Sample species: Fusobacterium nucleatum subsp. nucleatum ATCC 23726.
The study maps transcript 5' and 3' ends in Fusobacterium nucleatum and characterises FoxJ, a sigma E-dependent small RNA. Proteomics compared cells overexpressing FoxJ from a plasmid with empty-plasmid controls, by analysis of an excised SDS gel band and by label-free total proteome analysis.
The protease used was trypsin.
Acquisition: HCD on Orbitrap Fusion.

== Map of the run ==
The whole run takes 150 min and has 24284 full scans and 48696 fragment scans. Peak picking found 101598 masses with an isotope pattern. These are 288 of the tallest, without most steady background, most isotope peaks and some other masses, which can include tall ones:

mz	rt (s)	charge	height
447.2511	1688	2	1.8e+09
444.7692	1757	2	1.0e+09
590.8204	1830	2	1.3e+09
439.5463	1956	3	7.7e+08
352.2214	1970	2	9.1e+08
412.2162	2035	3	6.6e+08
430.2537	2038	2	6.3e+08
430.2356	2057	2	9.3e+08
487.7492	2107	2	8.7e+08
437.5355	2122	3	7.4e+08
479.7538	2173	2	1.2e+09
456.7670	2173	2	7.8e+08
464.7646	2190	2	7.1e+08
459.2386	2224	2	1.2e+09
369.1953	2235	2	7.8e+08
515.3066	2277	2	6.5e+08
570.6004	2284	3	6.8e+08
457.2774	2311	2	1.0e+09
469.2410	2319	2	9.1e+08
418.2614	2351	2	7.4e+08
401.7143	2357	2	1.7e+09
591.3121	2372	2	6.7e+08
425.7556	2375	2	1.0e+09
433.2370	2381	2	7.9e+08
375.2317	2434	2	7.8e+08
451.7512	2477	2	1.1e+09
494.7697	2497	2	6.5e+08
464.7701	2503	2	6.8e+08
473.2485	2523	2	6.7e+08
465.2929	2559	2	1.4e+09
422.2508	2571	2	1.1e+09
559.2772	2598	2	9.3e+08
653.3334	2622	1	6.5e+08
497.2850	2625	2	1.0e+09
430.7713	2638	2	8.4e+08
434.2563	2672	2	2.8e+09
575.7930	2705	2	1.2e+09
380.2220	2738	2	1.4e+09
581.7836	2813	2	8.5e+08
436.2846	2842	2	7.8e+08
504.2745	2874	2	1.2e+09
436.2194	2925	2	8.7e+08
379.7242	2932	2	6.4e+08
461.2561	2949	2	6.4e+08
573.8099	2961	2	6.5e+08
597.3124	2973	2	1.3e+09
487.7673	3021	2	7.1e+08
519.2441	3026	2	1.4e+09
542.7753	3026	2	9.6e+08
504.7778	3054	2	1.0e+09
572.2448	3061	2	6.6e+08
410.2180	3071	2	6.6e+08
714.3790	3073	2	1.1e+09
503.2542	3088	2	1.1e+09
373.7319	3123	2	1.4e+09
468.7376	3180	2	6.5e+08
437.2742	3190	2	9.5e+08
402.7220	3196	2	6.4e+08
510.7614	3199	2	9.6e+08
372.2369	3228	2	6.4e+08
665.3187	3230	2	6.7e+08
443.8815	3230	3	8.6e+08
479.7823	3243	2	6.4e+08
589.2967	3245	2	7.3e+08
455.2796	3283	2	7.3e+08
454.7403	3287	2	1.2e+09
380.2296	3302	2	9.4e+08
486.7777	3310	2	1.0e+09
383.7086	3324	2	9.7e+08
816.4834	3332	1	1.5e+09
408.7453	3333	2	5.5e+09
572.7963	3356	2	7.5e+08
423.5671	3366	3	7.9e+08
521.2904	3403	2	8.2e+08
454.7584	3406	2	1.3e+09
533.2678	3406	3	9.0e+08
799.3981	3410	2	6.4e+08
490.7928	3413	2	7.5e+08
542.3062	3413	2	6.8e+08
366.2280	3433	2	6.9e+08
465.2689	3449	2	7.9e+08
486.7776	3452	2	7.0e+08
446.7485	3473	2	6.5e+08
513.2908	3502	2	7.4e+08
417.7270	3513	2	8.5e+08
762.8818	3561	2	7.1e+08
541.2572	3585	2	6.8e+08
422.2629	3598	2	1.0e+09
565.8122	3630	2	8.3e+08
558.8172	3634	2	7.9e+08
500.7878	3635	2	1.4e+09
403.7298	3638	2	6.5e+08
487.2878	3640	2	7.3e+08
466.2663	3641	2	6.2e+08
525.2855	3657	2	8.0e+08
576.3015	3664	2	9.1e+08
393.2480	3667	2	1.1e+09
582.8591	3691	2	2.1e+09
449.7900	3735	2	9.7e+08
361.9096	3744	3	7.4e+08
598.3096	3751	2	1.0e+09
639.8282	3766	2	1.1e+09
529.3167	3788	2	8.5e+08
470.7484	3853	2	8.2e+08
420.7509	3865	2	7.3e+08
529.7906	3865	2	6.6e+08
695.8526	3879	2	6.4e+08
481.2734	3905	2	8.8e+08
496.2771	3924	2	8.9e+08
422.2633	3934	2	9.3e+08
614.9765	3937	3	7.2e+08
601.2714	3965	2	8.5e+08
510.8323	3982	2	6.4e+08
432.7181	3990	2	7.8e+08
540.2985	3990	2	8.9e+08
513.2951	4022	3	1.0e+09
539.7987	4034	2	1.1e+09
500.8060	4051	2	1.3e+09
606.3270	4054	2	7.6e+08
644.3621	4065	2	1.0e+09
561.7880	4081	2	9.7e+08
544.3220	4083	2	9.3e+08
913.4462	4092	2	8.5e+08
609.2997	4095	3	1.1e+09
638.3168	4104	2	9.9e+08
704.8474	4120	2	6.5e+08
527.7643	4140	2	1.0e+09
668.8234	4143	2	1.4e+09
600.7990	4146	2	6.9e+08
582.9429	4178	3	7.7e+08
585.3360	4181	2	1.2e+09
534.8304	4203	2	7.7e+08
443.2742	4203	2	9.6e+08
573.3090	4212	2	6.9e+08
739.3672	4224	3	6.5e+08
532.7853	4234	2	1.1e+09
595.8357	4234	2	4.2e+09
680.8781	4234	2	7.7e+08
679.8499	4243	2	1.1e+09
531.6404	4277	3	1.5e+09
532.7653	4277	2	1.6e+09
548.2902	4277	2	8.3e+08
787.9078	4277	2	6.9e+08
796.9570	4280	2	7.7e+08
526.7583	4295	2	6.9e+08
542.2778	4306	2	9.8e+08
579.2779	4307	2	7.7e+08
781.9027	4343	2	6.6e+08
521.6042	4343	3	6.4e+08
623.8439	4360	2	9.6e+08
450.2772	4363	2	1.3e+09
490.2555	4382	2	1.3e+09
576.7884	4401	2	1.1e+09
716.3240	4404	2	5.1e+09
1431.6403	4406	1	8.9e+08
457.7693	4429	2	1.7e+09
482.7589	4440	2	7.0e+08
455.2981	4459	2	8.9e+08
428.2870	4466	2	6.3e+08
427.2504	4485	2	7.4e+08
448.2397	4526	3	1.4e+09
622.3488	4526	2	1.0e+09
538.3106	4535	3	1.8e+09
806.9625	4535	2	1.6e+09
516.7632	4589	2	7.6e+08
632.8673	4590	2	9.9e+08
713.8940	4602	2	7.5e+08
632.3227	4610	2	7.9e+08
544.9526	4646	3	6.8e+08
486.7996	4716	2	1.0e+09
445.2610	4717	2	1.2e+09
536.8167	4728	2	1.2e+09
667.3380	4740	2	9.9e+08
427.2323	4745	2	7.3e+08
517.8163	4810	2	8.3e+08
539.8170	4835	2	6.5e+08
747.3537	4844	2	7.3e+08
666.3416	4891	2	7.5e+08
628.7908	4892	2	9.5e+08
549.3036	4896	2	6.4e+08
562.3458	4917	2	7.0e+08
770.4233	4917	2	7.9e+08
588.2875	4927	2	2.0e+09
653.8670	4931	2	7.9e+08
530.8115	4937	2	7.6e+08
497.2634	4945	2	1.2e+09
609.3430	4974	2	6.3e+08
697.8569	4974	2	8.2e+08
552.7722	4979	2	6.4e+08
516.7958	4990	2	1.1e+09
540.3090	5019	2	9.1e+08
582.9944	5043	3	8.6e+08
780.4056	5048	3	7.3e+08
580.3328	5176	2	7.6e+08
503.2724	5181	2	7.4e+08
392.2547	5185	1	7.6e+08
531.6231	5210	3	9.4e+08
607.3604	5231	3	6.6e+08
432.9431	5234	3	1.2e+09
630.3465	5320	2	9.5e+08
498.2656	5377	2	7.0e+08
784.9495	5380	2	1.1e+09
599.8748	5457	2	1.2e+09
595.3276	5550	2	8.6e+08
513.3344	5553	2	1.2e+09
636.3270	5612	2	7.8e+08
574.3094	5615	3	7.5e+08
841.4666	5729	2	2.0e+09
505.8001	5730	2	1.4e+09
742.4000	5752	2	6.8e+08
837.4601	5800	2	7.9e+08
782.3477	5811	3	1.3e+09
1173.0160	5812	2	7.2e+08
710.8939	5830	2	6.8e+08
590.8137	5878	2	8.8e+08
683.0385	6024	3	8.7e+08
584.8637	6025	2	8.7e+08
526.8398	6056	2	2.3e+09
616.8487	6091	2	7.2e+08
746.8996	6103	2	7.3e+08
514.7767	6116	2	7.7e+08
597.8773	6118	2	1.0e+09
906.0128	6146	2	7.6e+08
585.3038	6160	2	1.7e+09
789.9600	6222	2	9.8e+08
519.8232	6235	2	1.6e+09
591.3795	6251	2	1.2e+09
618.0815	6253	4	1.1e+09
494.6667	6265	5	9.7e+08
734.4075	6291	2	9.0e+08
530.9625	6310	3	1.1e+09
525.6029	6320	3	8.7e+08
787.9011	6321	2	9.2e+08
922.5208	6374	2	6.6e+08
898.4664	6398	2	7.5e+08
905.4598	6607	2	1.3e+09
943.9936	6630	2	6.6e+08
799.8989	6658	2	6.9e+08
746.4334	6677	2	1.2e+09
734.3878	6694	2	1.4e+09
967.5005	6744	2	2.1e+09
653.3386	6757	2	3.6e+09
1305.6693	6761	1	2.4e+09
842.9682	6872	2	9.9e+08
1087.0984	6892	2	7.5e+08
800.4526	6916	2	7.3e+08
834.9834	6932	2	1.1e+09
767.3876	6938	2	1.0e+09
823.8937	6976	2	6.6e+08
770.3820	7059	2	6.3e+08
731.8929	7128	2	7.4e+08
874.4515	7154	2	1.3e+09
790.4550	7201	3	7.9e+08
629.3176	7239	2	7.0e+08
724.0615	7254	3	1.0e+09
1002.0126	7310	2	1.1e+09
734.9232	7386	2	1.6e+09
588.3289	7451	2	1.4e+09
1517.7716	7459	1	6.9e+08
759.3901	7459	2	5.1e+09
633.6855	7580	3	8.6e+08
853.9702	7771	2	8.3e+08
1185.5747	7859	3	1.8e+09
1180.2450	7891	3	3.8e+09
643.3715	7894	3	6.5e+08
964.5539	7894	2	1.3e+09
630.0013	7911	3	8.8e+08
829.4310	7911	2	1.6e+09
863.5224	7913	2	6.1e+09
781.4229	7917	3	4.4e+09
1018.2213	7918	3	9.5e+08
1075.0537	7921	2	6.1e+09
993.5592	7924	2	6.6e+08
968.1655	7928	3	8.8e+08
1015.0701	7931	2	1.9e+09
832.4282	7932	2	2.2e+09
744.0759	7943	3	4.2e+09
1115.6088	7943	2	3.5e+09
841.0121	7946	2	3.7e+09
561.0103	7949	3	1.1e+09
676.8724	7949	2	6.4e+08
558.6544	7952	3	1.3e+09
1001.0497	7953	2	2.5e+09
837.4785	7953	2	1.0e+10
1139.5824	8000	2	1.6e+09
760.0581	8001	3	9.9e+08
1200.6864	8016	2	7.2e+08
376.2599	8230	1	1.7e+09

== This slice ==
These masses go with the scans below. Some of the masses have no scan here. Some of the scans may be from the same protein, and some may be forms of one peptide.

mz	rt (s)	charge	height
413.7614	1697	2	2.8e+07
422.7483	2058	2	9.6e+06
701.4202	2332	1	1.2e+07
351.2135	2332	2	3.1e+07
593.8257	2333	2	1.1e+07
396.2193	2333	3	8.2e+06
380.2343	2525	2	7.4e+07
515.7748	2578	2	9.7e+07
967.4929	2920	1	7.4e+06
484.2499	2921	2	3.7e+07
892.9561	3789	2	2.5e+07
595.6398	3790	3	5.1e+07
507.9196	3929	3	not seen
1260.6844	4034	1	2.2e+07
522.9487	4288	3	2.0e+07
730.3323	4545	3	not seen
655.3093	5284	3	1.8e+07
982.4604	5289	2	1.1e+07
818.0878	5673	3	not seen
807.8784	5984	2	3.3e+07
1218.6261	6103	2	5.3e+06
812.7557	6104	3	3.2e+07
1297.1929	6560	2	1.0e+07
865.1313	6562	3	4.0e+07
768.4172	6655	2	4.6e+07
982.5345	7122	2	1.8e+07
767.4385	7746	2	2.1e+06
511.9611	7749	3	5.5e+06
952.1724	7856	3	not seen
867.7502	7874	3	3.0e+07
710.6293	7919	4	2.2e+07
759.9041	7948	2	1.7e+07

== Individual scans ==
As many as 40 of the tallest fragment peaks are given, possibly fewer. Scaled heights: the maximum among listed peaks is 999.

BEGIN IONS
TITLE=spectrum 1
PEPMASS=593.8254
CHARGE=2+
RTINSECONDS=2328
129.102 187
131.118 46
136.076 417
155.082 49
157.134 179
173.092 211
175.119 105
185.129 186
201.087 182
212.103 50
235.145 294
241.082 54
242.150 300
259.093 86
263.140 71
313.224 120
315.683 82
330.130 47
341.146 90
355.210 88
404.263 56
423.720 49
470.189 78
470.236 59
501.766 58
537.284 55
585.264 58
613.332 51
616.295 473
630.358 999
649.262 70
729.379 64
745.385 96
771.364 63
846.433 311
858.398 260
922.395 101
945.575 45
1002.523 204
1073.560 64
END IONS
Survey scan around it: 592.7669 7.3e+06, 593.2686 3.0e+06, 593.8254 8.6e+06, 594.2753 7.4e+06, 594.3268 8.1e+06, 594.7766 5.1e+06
Assigned peaks: y1 +R (175.12), y3 +TK (404.26), y5 +PE (630.36), y5++ (315.68), y6 +D (745.39), y7 +T (846.43), y7++ (423.72), y9 +GV (1002.52), y9++ (501.77), y10 +A (1073.56), y10++ (537.28), b2 +LA (185.13), b3 +G (242.15), y5-NH3 (613.33), a2 (157.13)
Match: LAGVTDPETKR, 0.99
Source protein: GMP synthase [glutamine-hydrolyzing] (guaA, Q8RDR4)

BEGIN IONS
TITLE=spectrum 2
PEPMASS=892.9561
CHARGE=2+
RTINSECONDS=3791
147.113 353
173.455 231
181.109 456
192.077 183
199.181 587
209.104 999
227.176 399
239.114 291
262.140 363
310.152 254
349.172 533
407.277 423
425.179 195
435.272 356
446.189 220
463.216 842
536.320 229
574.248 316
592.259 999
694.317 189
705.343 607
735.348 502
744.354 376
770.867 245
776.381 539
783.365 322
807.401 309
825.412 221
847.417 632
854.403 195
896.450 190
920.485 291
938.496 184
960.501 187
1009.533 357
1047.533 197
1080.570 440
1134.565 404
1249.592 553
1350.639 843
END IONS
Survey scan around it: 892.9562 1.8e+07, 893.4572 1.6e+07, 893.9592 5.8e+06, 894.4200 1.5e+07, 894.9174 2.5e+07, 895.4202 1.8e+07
Assigned peaks: y1 +K (147.11), y2 +D (262.14), y3 +S (349.17), y4 +N (463.22), y5 +E (592.26), y6 +I (705.34), y7 +A (776.38), y8 +A (847.42), y9 +I (960.50), y10 +S (1047.53), y11 +S (1134.57), y12 +D (1249.59), y13 +T (1350.64), y14++ +H (744.35), b2 +II (227.18), b4 +AH (435.27), b5 +T (536.32), b8 +DSS (825.41), b9 +I (938.50), b10 +A (1009.53), b11 +A (1080.57), y4-NH3 (446.19), y5-H2O (574.25), y14-H2O++ (735.35), y15-H2O++ (770.87), b8-H2O (807.40), b9-H2O (920.49), a2 (199.18), a4 (407.28), int AH-CO (181.11), int AH (209.10), int HT (239.11), int AHT (310.15), int AHTD (425.18)
Match: IIAHTDSSIAAIENSDK, 0.99
Source protein: GMP synthase [glutamine-hydrolyzing] (guaA, Q8RDR4)

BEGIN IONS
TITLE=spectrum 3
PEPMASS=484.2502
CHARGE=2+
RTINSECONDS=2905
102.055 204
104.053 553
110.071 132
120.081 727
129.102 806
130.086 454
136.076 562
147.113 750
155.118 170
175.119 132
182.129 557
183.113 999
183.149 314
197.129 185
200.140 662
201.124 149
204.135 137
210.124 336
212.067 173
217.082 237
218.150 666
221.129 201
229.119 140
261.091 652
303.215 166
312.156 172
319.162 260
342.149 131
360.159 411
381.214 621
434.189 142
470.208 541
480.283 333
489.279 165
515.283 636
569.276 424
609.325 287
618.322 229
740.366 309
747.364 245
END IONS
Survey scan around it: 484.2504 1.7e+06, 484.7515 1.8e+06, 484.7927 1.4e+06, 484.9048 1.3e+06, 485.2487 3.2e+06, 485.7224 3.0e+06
Assigned peaks: y1 +K (147.11), y2 +A (218.15), y3 +Y (381.21), y4 +V (480.28), y5 +E (609.33), y6 +M (740.37), y1-H2O (129.10), y1-NH3 (130.09), y2-NH3 (201.12), b2-H2O (210.12), b3-NH3 (342.15), b4-H2O (470.21), b5-H2O (569.28), a2 (200.14), int EV (229.12), int ME (261.09), int VME (360.16), Imm-E (102.06), Imm-M (104.05), Imm-Y (136.08)
Match: QVMEVYAK, 0.99
Source protein: GMP synthase [glutamine-hydrolyzing] (guaA, Q8RDR4)

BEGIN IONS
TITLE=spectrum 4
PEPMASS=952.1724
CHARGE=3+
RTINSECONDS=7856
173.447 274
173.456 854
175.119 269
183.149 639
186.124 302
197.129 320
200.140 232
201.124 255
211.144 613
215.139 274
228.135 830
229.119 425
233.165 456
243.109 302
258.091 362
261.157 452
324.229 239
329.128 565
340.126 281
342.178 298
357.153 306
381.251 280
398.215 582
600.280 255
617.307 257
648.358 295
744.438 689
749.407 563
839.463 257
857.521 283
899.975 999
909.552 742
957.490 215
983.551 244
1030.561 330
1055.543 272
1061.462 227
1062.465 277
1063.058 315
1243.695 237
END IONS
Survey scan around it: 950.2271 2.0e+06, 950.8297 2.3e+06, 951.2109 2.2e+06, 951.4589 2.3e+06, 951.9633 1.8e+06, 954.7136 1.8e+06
Assigned peaks: y4 (398.22), y6 +HL (648.36), y7 +T (749.41), y17++ (957.49), b2 +LF (261.16), b5 +QNN (617.31), y2-H2O (186.12), y12-CH4SO (1243.70), b5-NH3 (600.28), a2 (233.17)
Match: LFQNNIPILGLC[Carbamidomethyl]YGM[Oxidation]QLITHLHGGK isolated at M+1, 0.90
Source protein: GMP synthase [glutamine-hydrolyzing] (guaA, Q8RDR4)

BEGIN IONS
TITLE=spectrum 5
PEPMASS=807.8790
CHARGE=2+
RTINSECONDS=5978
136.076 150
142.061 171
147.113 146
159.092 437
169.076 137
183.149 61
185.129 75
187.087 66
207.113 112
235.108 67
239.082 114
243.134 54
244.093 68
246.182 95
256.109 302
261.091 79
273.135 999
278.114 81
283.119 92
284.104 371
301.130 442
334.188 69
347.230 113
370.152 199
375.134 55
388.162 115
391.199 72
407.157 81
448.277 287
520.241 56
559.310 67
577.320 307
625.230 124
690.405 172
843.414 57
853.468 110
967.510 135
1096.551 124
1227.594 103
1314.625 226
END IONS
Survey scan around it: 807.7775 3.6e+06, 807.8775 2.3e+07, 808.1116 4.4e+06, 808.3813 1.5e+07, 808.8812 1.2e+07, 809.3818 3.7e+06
Assigned peaks: y1 +K (147.11), y2 +V (246.18), y3 +T (347.23), y4 +T (448.28), y5 +E (577.32), y6 +I (690.41), y7 +Y (853.47), y8 +N (967.51), y9 +E (1096.55), y10 +M (1227.59), y11 +S (1314.63), b2 +NW (301.13), b3 +S (388.16), y5-H2O (559.31), b2-H2O (283.12), b2-NH3 (284.10), b3-H2O (370.15), a2 (273.14), int IE (243.13), int EN (244.09), int ME (261.09), int NY (278.11), int MEN (375.13), int NYI (391.20), int ENY (407.16), int ENYI (520.24), Imm-Y (136.08), Imm-W (159.09)
Match: NWSMENYIETTVK, 0.99
Source protein: a variant or close relative of GMP synthase [glutamine-hydrolyzing] (guaA, Q8RDR4)

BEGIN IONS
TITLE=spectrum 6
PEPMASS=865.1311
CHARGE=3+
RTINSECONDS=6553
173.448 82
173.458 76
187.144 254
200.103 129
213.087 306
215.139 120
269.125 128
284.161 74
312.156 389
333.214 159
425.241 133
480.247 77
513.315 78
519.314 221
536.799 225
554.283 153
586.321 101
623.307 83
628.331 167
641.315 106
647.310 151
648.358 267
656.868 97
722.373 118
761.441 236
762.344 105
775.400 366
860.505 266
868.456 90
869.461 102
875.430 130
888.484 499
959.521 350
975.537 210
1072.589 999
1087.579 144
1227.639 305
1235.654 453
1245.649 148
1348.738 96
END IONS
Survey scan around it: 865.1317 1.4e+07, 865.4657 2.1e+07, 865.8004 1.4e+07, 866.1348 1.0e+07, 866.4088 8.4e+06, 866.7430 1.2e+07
Assigned peaks: y3 +SVK (333.21), y5 +SV (519.31), y6 +E (648.36), y7 +I (761.44), y8 +V (860.51), y9 +D (975.54), y10 +P (1072.59), y10++ (536.80), y11 +Y (1235.65), y12 +I (1348.74), b6 (628.33), b7 +F (775.40), b8 +L (888.48), b9 +A (959.52), b10 +Q (1087.58), b12 +GT (1245.65), b12-H2O (1227.64), int TI-CO (187.14), int AQ (200.10), int PD (213.09), int TI (215.14), int PDV (312.16), int PDVI (425.24), int PDVIE (554.28), int PDVIES (641.32)
Match: KIEGAEFLAQGTIYPDVIESVSVK, 0.99
Source protein: GMP synthase [glutamine-hydrolyzing] (guaA, Q8RDR4)

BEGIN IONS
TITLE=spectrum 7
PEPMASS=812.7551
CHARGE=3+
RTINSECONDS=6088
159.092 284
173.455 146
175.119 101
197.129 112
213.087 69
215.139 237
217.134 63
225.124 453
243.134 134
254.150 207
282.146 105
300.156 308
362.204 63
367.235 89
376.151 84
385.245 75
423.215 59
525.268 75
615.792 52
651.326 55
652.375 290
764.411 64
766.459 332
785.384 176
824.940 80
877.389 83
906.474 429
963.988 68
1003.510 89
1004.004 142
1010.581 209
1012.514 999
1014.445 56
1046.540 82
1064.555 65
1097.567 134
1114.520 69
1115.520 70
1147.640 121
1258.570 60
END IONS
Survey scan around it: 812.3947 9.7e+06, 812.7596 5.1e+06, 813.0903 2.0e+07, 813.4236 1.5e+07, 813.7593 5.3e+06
Assigned peaks: y1 +R (175.12), y8 (766.46), y10 +PF (1010.58), y11 +H (1147.64), y12++ +R (652.38), y15++ +MVD (824.94), y16++ +Y (906.47), y17++ +D (963.99), y18++ +P (1012.51), y20++ +GI (1097.57), b2 +EL (243.13), b3 +G (300.16), y18-H2O++ (1003.51), y18-NH3++ (1004.00), b2-H2O (225.12), b3-H2O (282.15), b10-H2O (1115.52), a2 (215.14), int PD (213.09), int PDY (376.15)
Match: ELGIPDYMVDRHPFPGPGLGIR, 0.99
Source protein: GMP synthase [glutamine-hydrolyzing] (guaA, Q8RDR4)
Looks chimeric with: WVHLDIAGTAWASGANPYYSQK [z=3] - y3 (362.20), b3 (423.22), y4 (525.27), b5 (651.33), b6 (764.41), y6 (785.38), b10 (1064.56), y10 (1114.52)

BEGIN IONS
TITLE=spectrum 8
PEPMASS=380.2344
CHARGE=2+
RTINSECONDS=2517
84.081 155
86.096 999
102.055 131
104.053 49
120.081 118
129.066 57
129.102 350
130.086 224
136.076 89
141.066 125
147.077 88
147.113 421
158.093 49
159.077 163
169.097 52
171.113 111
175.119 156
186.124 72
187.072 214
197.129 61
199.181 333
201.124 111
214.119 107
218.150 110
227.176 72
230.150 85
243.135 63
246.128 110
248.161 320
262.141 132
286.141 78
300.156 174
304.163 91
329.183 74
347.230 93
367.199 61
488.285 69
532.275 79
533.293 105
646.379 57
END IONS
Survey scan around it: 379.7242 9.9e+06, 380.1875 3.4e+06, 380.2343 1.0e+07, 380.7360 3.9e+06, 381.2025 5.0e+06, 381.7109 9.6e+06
Assigned peaks: y1 +K (147.11), y2 +T (248.16), y3 +V (347.23), y5 +GE (533.29), y6 +L (646.38), b2 +IL (227.18), y1-H2O (129.10), y1-NH3 (130.09), y2-H2O (230.15), a2 (199.18), int GE-CO (159.08), int LG (171.11), int GE (187.07), int VT (201.12), int GEV (286.14), int LGE (300.16), Imm-K-NH3 (84.08), Imm-L/I (86.10), Imm-E (102.06)
Match: ILGEVTK, 0.80
Source protein: GMP synthase [glutamine-hydrolyzing] (guaA, Q8RDR4), if the peptide is right

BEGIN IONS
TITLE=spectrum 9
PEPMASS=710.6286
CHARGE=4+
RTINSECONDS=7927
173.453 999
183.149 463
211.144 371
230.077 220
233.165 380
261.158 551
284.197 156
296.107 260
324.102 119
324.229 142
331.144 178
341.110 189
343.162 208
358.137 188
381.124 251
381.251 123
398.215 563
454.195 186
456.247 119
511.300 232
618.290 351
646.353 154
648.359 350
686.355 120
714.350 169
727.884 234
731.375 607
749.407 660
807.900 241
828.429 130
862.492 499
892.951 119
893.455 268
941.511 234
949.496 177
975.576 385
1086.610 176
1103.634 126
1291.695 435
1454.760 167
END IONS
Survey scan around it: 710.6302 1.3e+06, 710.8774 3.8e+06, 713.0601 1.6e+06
Assigned peaks: y4 (398.22), y5 +L (511.30), y6 +H (648.36), y7 +T (749.41), y8 +I (862.49), y9 +L (975.58), y10 +Q (1103.63), y12 +GM (1291.70), y12++ (646.35), y13 +Y (1454.76), y13++ (727.88), y14++ +C[Carbamidomethyl] (807.90), y16++ +GL (892.95), y17++ +L (949.50), b2 +LF (261.16), b5 +QN[Deamidated]N (618.29), b6 +I (731.38), b7 +P (828.43), b8 +I (941.51), y10-NH3 (1086.61), b6-NH3 (714.35), a2 (233.17), int IP-CO (183.15), int IP (211.14), int N[Deamidated]N (230.08), int ILG (284.20), int C[Carbamidomethyl]Y-CO (296.11), int C[Carbamidomethyl]Y (324.10), int IPI (324.23), int GLC[Carbamidomethyl] (331.14), int N[Deamidated]NI (343.16), int QN[Deamidated]N (358.14), int C[Carbamidomethyl]YG (381.12), int PILG (381.25), y16++ iso1 (893.46)
Match: LFQN[Deamidated]NIPILGLC[Carbamidomethyl]YGMQLITHLHGGK isolated at M+1, 0.45; alternatively LFQNN[Deamidated]IPILGLC[Carbamidomethyl]YGMQLITHLHGGK isolated at M+1, 0.35; alternatively LFQ[Deamidated]NNIPILGLC[Carbamidomethyl]YGMQLITHLHGGK isolated at M+1, 0.10
Source protein: GMP synthase [glutamine-hydrolyzing] (guaA, Q8RDR4)

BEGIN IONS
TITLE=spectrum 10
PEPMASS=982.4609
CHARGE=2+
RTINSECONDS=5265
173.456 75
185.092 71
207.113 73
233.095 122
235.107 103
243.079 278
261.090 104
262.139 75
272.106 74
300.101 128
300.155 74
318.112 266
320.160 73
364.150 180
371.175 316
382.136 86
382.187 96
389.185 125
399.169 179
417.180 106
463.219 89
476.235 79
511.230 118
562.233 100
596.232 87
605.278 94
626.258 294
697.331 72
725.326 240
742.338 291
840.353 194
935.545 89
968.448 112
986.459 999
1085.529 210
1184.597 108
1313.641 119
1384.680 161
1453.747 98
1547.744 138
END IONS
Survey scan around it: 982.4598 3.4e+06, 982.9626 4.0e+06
Assigned peaks: y2 +DK (262.14), y4 +DV (476.24), y5 +E (605.28), y6 +H (742.34), y8 +PF (986.46), y9 +V (1085.53), y10 +V (1184.60), y11 +E (1313.64), y12 +A (1384.68), y13 +Y (1547.74), b2 +EM (261.09), b3 +G (318.11), b4 +V (417.18), y8-H2O (968.45), b2-H2O (243.08), b3-H2O (300.10), b4-H2O (399.17), b5-H2O (562.23), a2 (233.10), a4 (389.19), int YA-CO (207.11), int YA (235.11), int AEV (300.16), int GVY (320.16), int YAE (364.15), int HED (382.14), int PFH (382.19), int VYAE (463.22), int PFHE (511.23), int PFHED (626.26), int PFHEDV (725.33)
Match: EMGVYAEVVPFHEDVDK, 0.99
Source protein: GMP synthase [glutamine-hydrolyzing] (guaA, Q8RDR4)

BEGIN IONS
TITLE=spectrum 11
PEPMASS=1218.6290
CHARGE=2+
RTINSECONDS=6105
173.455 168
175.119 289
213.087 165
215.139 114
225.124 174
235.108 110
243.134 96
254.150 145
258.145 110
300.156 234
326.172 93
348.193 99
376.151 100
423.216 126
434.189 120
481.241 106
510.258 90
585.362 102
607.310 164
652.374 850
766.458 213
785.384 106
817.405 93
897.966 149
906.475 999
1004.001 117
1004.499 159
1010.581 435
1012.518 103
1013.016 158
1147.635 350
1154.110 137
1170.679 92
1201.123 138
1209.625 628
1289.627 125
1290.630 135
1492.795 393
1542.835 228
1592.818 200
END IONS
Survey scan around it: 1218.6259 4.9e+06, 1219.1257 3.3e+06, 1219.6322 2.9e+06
The same neutral mass as scan 7, at another charge and at about the same time. Shared peaks include that scan's b3, y1, y8, y10, y11, y12++, y16++ and y18++.
Assigned peaks: y1 +R (175.12), y8 (766.46), y10 +PF (1010.58), y11 +H (1147.64), y12++ +R (652.37), y16++ (906.48), y18++ +PD (1012.52), y21++ +LGI (1154.11), b2 +EL (243.13), b3 +G (300.16), b11 (1289.63), y16-NH3++ (897.97), y18-NH3++ (1004.00), b2-H2O (225.12), b6-H2O (607.31), a2 (215.14), parent-H2O++ (1209.63), int PD (213.09), int IPD (326.17), int PDY (376.15), y18-NH3++ iso1 (1004.50), y18++ iso1 (1013.02), b11 iso1 (1290.63)
Match: ELGIPDYMVDRHPFPGPGLGIR, 0.90
Source protein: GMP synthase [glutamine-hydrolyzing] (guaA, Q8RDR4)

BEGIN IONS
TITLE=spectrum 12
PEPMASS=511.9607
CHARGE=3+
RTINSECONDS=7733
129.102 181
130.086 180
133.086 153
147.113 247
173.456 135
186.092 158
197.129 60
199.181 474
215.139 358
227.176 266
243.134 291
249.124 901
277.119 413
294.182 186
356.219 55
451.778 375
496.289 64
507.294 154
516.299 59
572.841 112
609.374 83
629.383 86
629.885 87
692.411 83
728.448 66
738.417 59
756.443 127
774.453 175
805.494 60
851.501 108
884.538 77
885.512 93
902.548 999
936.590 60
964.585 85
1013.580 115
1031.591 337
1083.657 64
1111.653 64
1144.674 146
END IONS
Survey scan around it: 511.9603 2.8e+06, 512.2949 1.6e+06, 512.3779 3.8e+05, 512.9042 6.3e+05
Assigned peaks: y1 +K (147.11), y2 +F (294.18), y5 +REL (692.41), y6 +L (805.49), y7 +P (902.55), y7++ (451.78), y8 +E (1031.59), y8++ (516.30), y9 +L (1144.67), y9++ (572.84), y10++ +L (629.38), b2 +FE (277.12), y1-H2O (129.10), y1-NH3 (130.09), y7-H2O (884.54), y8-H2O (1013.58), y8-H2O++ (507.29), a2 (249.12), int LL-CO (199.18), int EL-CO (215.14), int LL (227.18), int EL (243.13), int ELL (356.22), int EPLR (496.29), int PLREL (609.37), int PLRELF (756.44), y10++ iso1 (629.89)
Match: FELLEPLRELFK, 0.99
Source protein: GMP synthase [glutamine-hydrolyzing] (guaA, Q8RDR4)

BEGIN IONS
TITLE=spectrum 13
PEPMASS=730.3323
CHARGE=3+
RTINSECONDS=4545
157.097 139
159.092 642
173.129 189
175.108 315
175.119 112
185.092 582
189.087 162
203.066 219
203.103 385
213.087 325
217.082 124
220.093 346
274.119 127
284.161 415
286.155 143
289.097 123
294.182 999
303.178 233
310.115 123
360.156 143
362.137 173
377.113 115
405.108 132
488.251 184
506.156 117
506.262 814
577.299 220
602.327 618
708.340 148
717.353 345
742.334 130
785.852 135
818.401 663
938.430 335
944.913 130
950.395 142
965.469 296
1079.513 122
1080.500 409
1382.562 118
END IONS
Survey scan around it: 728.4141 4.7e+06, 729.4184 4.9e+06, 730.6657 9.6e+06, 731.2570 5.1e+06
Assigned peaks: y2 +FK (294.18), y4 +PD (506.26), y5 +A (577.30), y6 +M (708.34), y8 +TE (938.43), y13++ (742.33), y14++ +S (785.85), b2 +TT (203.10), b4 +VW (488.25), b2-H2O (185.09), b3-H2O (284.16), a2 (175.11), int PD (213.09), int VW (286.16), int HGD (310.12), int PDF (360.16), int TEM (362.14), Imm-W (159.09)
Match: TTVWMSHGDHVTEMAPDFK, 0.99
Source protein: GMP synthase [glutamine-hydrolyzing] (guaA, Q8RDR4)
Looks chimeric with: DTYNFTDGLEQR [z=2] - y1 (175.12), b2 (217.08), y2 (303.18), y5 (602.33), y6 (717.35), y7 (818.40), y8 (965.47), y9 (1079.51)

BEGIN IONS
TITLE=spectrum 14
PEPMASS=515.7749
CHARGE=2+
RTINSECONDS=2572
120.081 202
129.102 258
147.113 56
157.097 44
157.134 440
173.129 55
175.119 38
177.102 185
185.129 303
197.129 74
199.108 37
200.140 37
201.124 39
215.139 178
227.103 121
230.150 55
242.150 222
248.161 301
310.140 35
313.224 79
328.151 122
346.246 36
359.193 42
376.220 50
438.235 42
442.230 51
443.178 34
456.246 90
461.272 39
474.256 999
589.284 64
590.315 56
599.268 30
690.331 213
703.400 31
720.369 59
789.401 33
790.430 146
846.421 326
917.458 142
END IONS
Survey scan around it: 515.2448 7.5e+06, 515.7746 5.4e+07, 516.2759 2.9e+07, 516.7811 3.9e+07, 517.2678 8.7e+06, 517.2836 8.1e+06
Compared with scan 1, this peptide measures about 156.10 Da lighter. The peaks in common include scan 1's b2 and b3. Shifted by that mass: that scan's y3 to 248.16 (y2 here), y5 to 474.26 (y4 here), y6 to 589.28 (y5 here), y7 to 690.33 (y6 here), y9 to 846.42 (y8 here).
Assigned peaks: y1 +K (147.11), y2 +T (248.16), y4 +PE (474.26), y5 +D (589.28), y6 +T (690.33), y7 +V (789.40), y8 +G (846.42), y9 +A (917.46), b2 +LA (185.13), b3 +G (242.15), y1-H2O (129.10), y2-H2O (230.15), y3-H2O (359.19), y4-H2O (456.25), a2 (157.13), int GV (157.10), int VT-CO (173.13), int PE-CO (199.11), int VT (201.12), int PE (227.10), int PET-H2O (310.14), int PET (328.15), int TDPE (443.18)
Match: LAGVTDPETK, 0.99
Source protein: GMP synthase [glutamine-hydrolyzing] (guaA, Q8RDR4)

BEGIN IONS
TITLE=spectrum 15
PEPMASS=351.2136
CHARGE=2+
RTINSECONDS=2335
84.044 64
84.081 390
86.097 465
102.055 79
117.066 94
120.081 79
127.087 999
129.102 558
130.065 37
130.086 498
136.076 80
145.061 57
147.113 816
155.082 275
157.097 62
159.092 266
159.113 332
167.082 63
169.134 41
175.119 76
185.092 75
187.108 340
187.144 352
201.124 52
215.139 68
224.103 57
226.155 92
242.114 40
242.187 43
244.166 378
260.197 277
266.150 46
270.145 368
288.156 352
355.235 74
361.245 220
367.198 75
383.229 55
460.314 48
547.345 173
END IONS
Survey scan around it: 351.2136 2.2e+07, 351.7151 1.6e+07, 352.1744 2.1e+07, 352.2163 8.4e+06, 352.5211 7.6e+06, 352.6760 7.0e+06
Assigned peaks: y1 +K (147.11), y2 +I (260.20), y3 +T (361.25), y4 +V (460.31), y5 +S (547.35), b2 +GP (155.08), b3 +S (242.11), y1-H2O (129.10), y1-NH3 (130.09), y2-H2O (242.19), b3-H2O (224.10), a2 (127.09), int PS-CO (157.10), int SV-CO (159.11), int PS-H2O (167.08), int PS (185.09), int SV (187.11), int TI-CO (187.14), int VT (201.12), int TI (215.14), int SVT-H2O (270.15), int SVT (288.16), Imm-K-NH3 (84.08), Imm-L/I (86.10)
Match: GPSVTIK, 0.99
Source protein: GMP synthase [glutamine-hydrolyzing] (guaA, Q8RDR4)

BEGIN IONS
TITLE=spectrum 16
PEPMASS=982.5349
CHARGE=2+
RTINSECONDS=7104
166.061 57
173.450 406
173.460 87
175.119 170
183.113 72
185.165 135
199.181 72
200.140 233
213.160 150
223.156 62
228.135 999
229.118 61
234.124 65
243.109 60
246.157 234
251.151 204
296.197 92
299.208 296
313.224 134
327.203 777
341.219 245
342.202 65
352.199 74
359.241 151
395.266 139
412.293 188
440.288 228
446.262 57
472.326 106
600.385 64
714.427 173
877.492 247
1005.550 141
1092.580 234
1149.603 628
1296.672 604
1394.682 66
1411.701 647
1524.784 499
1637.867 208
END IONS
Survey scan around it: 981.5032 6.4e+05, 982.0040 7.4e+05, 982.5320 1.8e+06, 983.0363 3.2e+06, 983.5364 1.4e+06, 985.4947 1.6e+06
Assigned peaks: y1 +R (175.12), y2 +A (246.16), y3 +I (359.24), y4 +L (472.33), y5 +Q (600.39), y6 +N (714.43), y7 +Y (877.49), y8 +Q (1005.55), y9 +S (1092.58), y10 +G (1149.60), y11 +F (1296.67), y12 +D (1411.70), y13 +L (1524.78), y14 +I (1637.87), b3 +GGI (228.14), b4 +V (327.20), b5 +I (440.29), y12-NH3 (1394.68), a3 (200.14), a4 (299.21), a5 (412.29), int IV-CO (185.17), int IV (213.16), int LD (229.12), int NQ (243.11), int ILD (342.20)
Match: GGIVILDFGSQYNQLIAR, 0.99
Source protein: GMP synthase [glutamine-hydrolyzing] (guaA, Q8RDR4)

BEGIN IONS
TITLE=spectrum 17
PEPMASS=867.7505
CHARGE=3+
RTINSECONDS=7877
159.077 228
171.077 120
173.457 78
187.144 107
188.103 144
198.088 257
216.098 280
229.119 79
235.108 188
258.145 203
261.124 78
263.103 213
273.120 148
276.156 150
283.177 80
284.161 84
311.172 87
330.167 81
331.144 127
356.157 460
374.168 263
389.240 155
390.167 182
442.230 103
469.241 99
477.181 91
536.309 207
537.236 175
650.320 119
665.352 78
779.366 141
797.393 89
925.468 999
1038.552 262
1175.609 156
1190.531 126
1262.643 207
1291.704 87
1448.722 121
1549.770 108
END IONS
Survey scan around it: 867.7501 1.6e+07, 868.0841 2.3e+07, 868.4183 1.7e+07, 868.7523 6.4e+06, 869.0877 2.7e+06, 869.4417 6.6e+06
Assigned peaks: y2 +EK (276.16), y3 +L (389.24), y4 +F (536.31), y5 +E (665.35), y7 +PY (925.47), y8 +L (1038.55), y9 +H (1175.61), y10 +S (1262.64), y11 +W (1448.72), y12 +T (1549.77), b2 +SA (159.08), b3 +N (273.12), b4 +T (374.17), y2-H2O (258.15), b4-H2O (356.16), b5-H2O (469.24), int NT-CO (188.10), int NT-H2O (198.09), int NT (216.10), int ID (229.12), int DF-CO (235.11), int PY (261.12), int DF (263.10), int TID (330.17), int PYE (390.17), int PYEF (537.24), int PYEFL (650.32), int PYEFLE (779.37)
Match: SANTIDFMTATWSHLPYEFLEK, 0.99
Source protein: GMP synthase [glutamine-hydrolyzing] (guaA, Q8RDR4)

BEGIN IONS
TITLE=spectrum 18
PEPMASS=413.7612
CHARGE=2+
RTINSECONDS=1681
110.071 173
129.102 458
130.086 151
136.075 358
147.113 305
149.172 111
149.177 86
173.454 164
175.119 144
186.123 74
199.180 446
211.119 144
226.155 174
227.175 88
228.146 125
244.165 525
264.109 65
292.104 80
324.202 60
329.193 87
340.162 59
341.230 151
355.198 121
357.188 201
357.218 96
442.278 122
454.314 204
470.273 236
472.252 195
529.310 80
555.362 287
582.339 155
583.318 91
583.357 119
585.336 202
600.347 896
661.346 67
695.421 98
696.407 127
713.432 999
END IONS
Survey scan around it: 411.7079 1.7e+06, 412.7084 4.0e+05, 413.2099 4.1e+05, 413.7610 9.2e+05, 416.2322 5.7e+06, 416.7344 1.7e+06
Assigned peaks: y1 +K (147.11), y2 +P (244.17), y4 +RE (529.31), y5 +A (600.35), y6 +L (713.43), y6++ (357.22), b2 +IL (227.18), b4 +AR (454.31), b5 +E (583.36), y1-H2O (129.10), y1-NH3 (130.09), y2-H2O (226.16), y3-H2O (355.20), y5-H2O (582.34), y5-NH3 (583.32), y6-H2O (695.42), y6-NH3 (696.41), a2 (199.18), a5 (555.36), int AR (228.15), int LAR (341.23), int ARE (357.19), int LARE (470.27)
Match: ILAREPK, 0.99
Source protein: GMP synthase [glutamine-hydrolyzing] (guaA, Q8RDR4)

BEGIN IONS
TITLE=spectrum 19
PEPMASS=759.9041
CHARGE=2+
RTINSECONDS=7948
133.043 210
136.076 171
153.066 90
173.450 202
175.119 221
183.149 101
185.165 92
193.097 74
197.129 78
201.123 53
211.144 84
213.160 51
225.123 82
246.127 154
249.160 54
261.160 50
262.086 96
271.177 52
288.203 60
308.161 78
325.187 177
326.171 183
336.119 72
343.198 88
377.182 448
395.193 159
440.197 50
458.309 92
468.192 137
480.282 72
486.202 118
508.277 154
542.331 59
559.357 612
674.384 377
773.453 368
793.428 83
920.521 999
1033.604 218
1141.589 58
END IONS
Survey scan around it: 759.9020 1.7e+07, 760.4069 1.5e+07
Assigned peaks: y1 +R (175.12), y2 +L (288.20), y4 +GL (458.31), y5 +T (559.36), y6 +D (674.38), y7 +V (773.45), y8 +F (920.52), y9 +I (1033.60), b2 +[Gln->pyro-Glu]-QL (225.12), b3 +T (326.17), b4 +C[Carbamidomethyl] (486.20), y2-NH3 (271.18), y5-NH3 (542.33), b3-H2O (308.16), b4-H2O (468.19), a2 (197.13), int IF (261.16), int TC[Carbamidomethyl] (262.09), Imm-C(cam) (133.04)
Match: [Gln->pyro-Glu]-QLTC[Carbamidomethyl]IFVDTGLLR, 0.99
Source protein: GMP synthase [glutamine-hydrolyzing] (guaA, Q8RDR4)

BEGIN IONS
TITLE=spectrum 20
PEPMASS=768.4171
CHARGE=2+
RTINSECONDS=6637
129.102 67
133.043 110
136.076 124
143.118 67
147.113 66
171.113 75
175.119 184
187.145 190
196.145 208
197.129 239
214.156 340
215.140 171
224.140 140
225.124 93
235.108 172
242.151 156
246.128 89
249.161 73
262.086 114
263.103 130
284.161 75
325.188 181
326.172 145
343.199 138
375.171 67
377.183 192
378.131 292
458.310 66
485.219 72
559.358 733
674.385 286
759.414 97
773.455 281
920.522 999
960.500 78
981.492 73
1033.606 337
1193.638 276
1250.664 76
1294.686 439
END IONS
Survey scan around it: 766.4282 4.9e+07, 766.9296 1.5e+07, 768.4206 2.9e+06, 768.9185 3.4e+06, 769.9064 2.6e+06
Against scan 19, the neutral mass is about 17.03 Da heavier. Recurring here: scan 19's y1, y4, y5, y6, y7, y8 and y9. Shifted by that mass: that scan's b2 to 242.15, b3 to 343.20.
Assigned peaks: y1 +R (175.12), y4 +GLL (458.31), y5 +T (559.36), y6 +D (674.39), y7 +V (773.46), y8 +F (920.52), y9 +I (1033.61), y10 +C[Carbamidomethyl] (1193.64), y11 +T (1294.69), b2 +QL (242.15), b3 +T (343.20), b2-H2O (224.14), b2-NH3 (225.12), b3-H2O (325.19), b3-NH3 (326.17), b4-H2O (485.22), a2 (214.16), parent-H2O++ (759.41), int GL-CO (143.12), int GL (171.11), int LT-CO (187.15), int LT-H2O (197.13), int LT (215.14), int TC[Carbamidomethyl] (262.09), int LTC[Carbamidomethyl] (375.17), Imm-C(cam) (133.04)
Match: QLTC[Carbamidomethyl]IFVDTGLLR, 0.99
Source protein: GMP synthase [glutamine-hydrolyzing] (guaA, Q8RDR4)

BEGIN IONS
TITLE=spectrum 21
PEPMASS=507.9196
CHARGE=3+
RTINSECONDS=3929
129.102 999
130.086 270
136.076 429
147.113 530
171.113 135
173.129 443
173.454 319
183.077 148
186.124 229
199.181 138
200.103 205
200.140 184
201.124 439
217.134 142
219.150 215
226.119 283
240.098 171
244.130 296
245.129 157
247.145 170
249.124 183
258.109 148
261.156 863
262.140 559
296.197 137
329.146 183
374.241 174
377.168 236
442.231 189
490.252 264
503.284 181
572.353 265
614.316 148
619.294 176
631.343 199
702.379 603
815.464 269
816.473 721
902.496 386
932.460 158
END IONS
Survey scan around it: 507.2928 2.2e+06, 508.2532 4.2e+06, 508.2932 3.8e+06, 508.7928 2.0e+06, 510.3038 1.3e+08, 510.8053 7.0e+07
Assigned peaks: y1 +K (147.11), y2 +D (262.14), y3 +D (377.17), y4 +L (490.25), y5 +E (619.29), y8 +AEL (932.46), b2 +QE (258.11), y1-H2O (129.10), y1-NH3 (130.09), y2-H2O (244.13), b2-H2O (240.10)
Match: QEFGKAELELDDK, 0.99
Source protein: GMP synthase [glutamine-hydrolyzing] (guaA, Q8RDR4)

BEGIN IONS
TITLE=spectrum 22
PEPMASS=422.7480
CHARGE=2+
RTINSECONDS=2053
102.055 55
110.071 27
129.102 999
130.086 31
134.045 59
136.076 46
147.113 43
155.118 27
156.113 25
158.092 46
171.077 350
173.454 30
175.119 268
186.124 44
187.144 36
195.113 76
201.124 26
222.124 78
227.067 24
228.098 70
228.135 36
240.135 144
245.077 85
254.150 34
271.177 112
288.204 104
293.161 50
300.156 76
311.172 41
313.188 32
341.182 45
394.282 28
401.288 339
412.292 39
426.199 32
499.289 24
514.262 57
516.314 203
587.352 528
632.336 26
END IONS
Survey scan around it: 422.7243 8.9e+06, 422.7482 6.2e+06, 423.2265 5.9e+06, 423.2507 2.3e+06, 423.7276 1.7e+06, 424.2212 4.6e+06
Assigned peaks: y1 +R (175.12), y2 +L (288.20), y3 +I (401.29), y4 +D (516.31), y5 +A (587.35), y1-NH3 (158.09), y2-NH3 (271.18), y4-NH3 (499.29), b2-H2O (240.14), b3-H2O (311.17), b4-H2O (426.20), a1 (102.06), int ADI (300.16)
Match: EKADILR, 0.99
Source protein: GMP synthase [glutamine-hydrolyzing] (guaA, Q8RDR4)

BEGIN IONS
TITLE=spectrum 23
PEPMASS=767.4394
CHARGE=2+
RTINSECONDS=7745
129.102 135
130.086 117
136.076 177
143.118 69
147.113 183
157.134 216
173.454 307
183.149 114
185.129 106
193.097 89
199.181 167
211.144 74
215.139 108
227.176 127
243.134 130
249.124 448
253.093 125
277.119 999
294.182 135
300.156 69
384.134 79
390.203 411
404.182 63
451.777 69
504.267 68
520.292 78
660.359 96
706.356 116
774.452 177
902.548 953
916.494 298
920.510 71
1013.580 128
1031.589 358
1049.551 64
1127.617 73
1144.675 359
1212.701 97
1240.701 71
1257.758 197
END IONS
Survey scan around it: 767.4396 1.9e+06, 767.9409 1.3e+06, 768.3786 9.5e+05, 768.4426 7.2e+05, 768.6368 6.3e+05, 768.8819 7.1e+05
Same neutral mass as scan 12, at another charge and at about the same time. Recurring here: scan 12's b2, y1, y2, y7, y7++, y8 and y9.
Assigned peaks: y1 +K (147.11), y2 +F (294.18), y7 (902.55), y7++ (451.78), y8 +E (1031.59), y9 +L (1144.68), y10 +L (1257.76), b2 +FE (277.12), b3 +L (390.20), b9 (1127.62), b10 +L (1240.70), y1-H2O (129.10), y1-NH3 (130.09), y8-H2O (1013.58), a2 (249.12), a10 (1212.70), int PL-CO (183.15), int LL-CO (199.18), int PL (211.14), int EL-CO (215.14), int LL (227.18), int EL (243.13)
Match: FELLEPLRELFK, 0.99
Source protein: GMP synthase [glutamine-hydrolyzing] (guaA, Q8RDR4)

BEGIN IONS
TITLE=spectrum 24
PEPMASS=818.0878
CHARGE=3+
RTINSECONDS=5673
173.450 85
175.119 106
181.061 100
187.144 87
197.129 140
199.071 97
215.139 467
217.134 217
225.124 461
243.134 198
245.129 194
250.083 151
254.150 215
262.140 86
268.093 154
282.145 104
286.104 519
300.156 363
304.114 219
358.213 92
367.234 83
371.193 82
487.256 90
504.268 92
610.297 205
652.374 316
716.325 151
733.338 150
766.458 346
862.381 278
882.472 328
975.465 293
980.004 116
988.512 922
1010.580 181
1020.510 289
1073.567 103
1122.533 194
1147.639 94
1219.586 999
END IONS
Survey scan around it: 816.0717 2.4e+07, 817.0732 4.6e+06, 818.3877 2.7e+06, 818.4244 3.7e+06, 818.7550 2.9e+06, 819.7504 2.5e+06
Relative to scan 7, this peptide measures about 16.00 Da heavier. Recurring here: scan 7's b2, b3, y1, y8, y10, y11 and y12++. Moved by the same mass, divided by the ion's charge: that scan's y18++ to 1020.51.
Assigned peaks: y1 +R (175.12), y8 (766.46), y10 +PF (1010.58), y11 +H (1147.64), y12++ +R (652.37), y18++ (1020.51), b2 +EL (243.13), b3 +G (300.16), y18-CH4SO++ (988.51), b2-H2O (225.12), b3-H2O (282.15), a2 (215.14)
Match: ELGIPDYM[Oxidation]VDRHPFPGPGLGIR, 0.90
Source protein: GMP synthase [glutamine-hydrolyzing] (guaA, Q8RDR4)

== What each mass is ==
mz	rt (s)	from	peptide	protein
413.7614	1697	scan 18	ILAREPK	guaA
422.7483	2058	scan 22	EKADILR	guaA
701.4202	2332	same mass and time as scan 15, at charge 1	GPSVTIK	guaA
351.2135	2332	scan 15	GPSVTIK	guaA
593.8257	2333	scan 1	LAGVTDPETKR	guaA
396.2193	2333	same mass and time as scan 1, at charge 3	LAGVTDPETKR	guaA
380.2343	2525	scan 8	ILGEVTK (uncertain)	guaA, if the peptide is right
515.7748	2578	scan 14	LAGVTDPETK	guaA
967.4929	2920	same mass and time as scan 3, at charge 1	QVMEVYAK	guaA
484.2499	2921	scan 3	QVMEVYAK	guaA
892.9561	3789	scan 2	IIAHTDSSIAAIENSDK	guaA
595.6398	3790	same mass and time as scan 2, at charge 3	IIAHTDSSIAAIENSDK	guaA
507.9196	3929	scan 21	QEFGKAELELDDK	guaA
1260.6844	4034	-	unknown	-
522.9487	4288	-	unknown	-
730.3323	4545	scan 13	TTVWMSHGDHVTEMAPDFK	guaA
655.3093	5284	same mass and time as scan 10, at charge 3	EMGVYAEVVPFHEDVDK	guaA
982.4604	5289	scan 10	EMGVYAEVVPFHEDVDK	guaA
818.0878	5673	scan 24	ELGIPDYM[Oxidation]VDRHPFPGPGLGIR	guaA
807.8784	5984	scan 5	NWSMENYIETTVK	a variant or close relative of guaA
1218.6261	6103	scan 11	ELGIPDYMVDRHPFPGPGLGIR	guaA
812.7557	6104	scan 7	ELGIPDYMVDRHPFPGPGLGIR	guaA
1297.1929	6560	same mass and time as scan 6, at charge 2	KIEGAEFLAQGTIYPDVIESVSVK	guaA
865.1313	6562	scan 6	KIEGAEFLAQGTIYPDVIESVSVK	guaA
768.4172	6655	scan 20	QLTC[Carbamidomethyl]IFVDTGLLR	guaA
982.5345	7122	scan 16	GGIVILDFGSQYNQLIAR	guaA
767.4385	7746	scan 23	FELLEPLRELFK	guaA
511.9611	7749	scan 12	FELLEPLRELFK	guaA
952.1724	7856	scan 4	LFQNNIPILGLC[Carbamidomethyl]YGM[Oxidation]QLITHLHGGK isolated at M+1	guaA
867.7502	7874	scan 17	SANTIDFMTATWSHLPYEFLEK	guaA
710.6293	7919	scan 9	LFQN[Deamidated]NIPILGLC[Carbamidomethyl]YGMQLITHLHGGK isolated at M+1 (uncertain)	guaA
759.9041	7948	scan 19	[Gln->pyro-Glu]-QLTC[Carbamidomethyl]IFVDTGLLR	guaA

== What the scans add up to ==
- Scans 1, 2, 3, 4, 5, 6, 7, 9, 10, 11, 12, 13, 14, 15, 16, 17, 18, 19, 20, 21, 22, 23 and 24: 18 peptides of GMP synthase [glutamine-hydrolyzing] (guaA, Q8RDR4) or of its close relatives. Scan 8 may belong here too.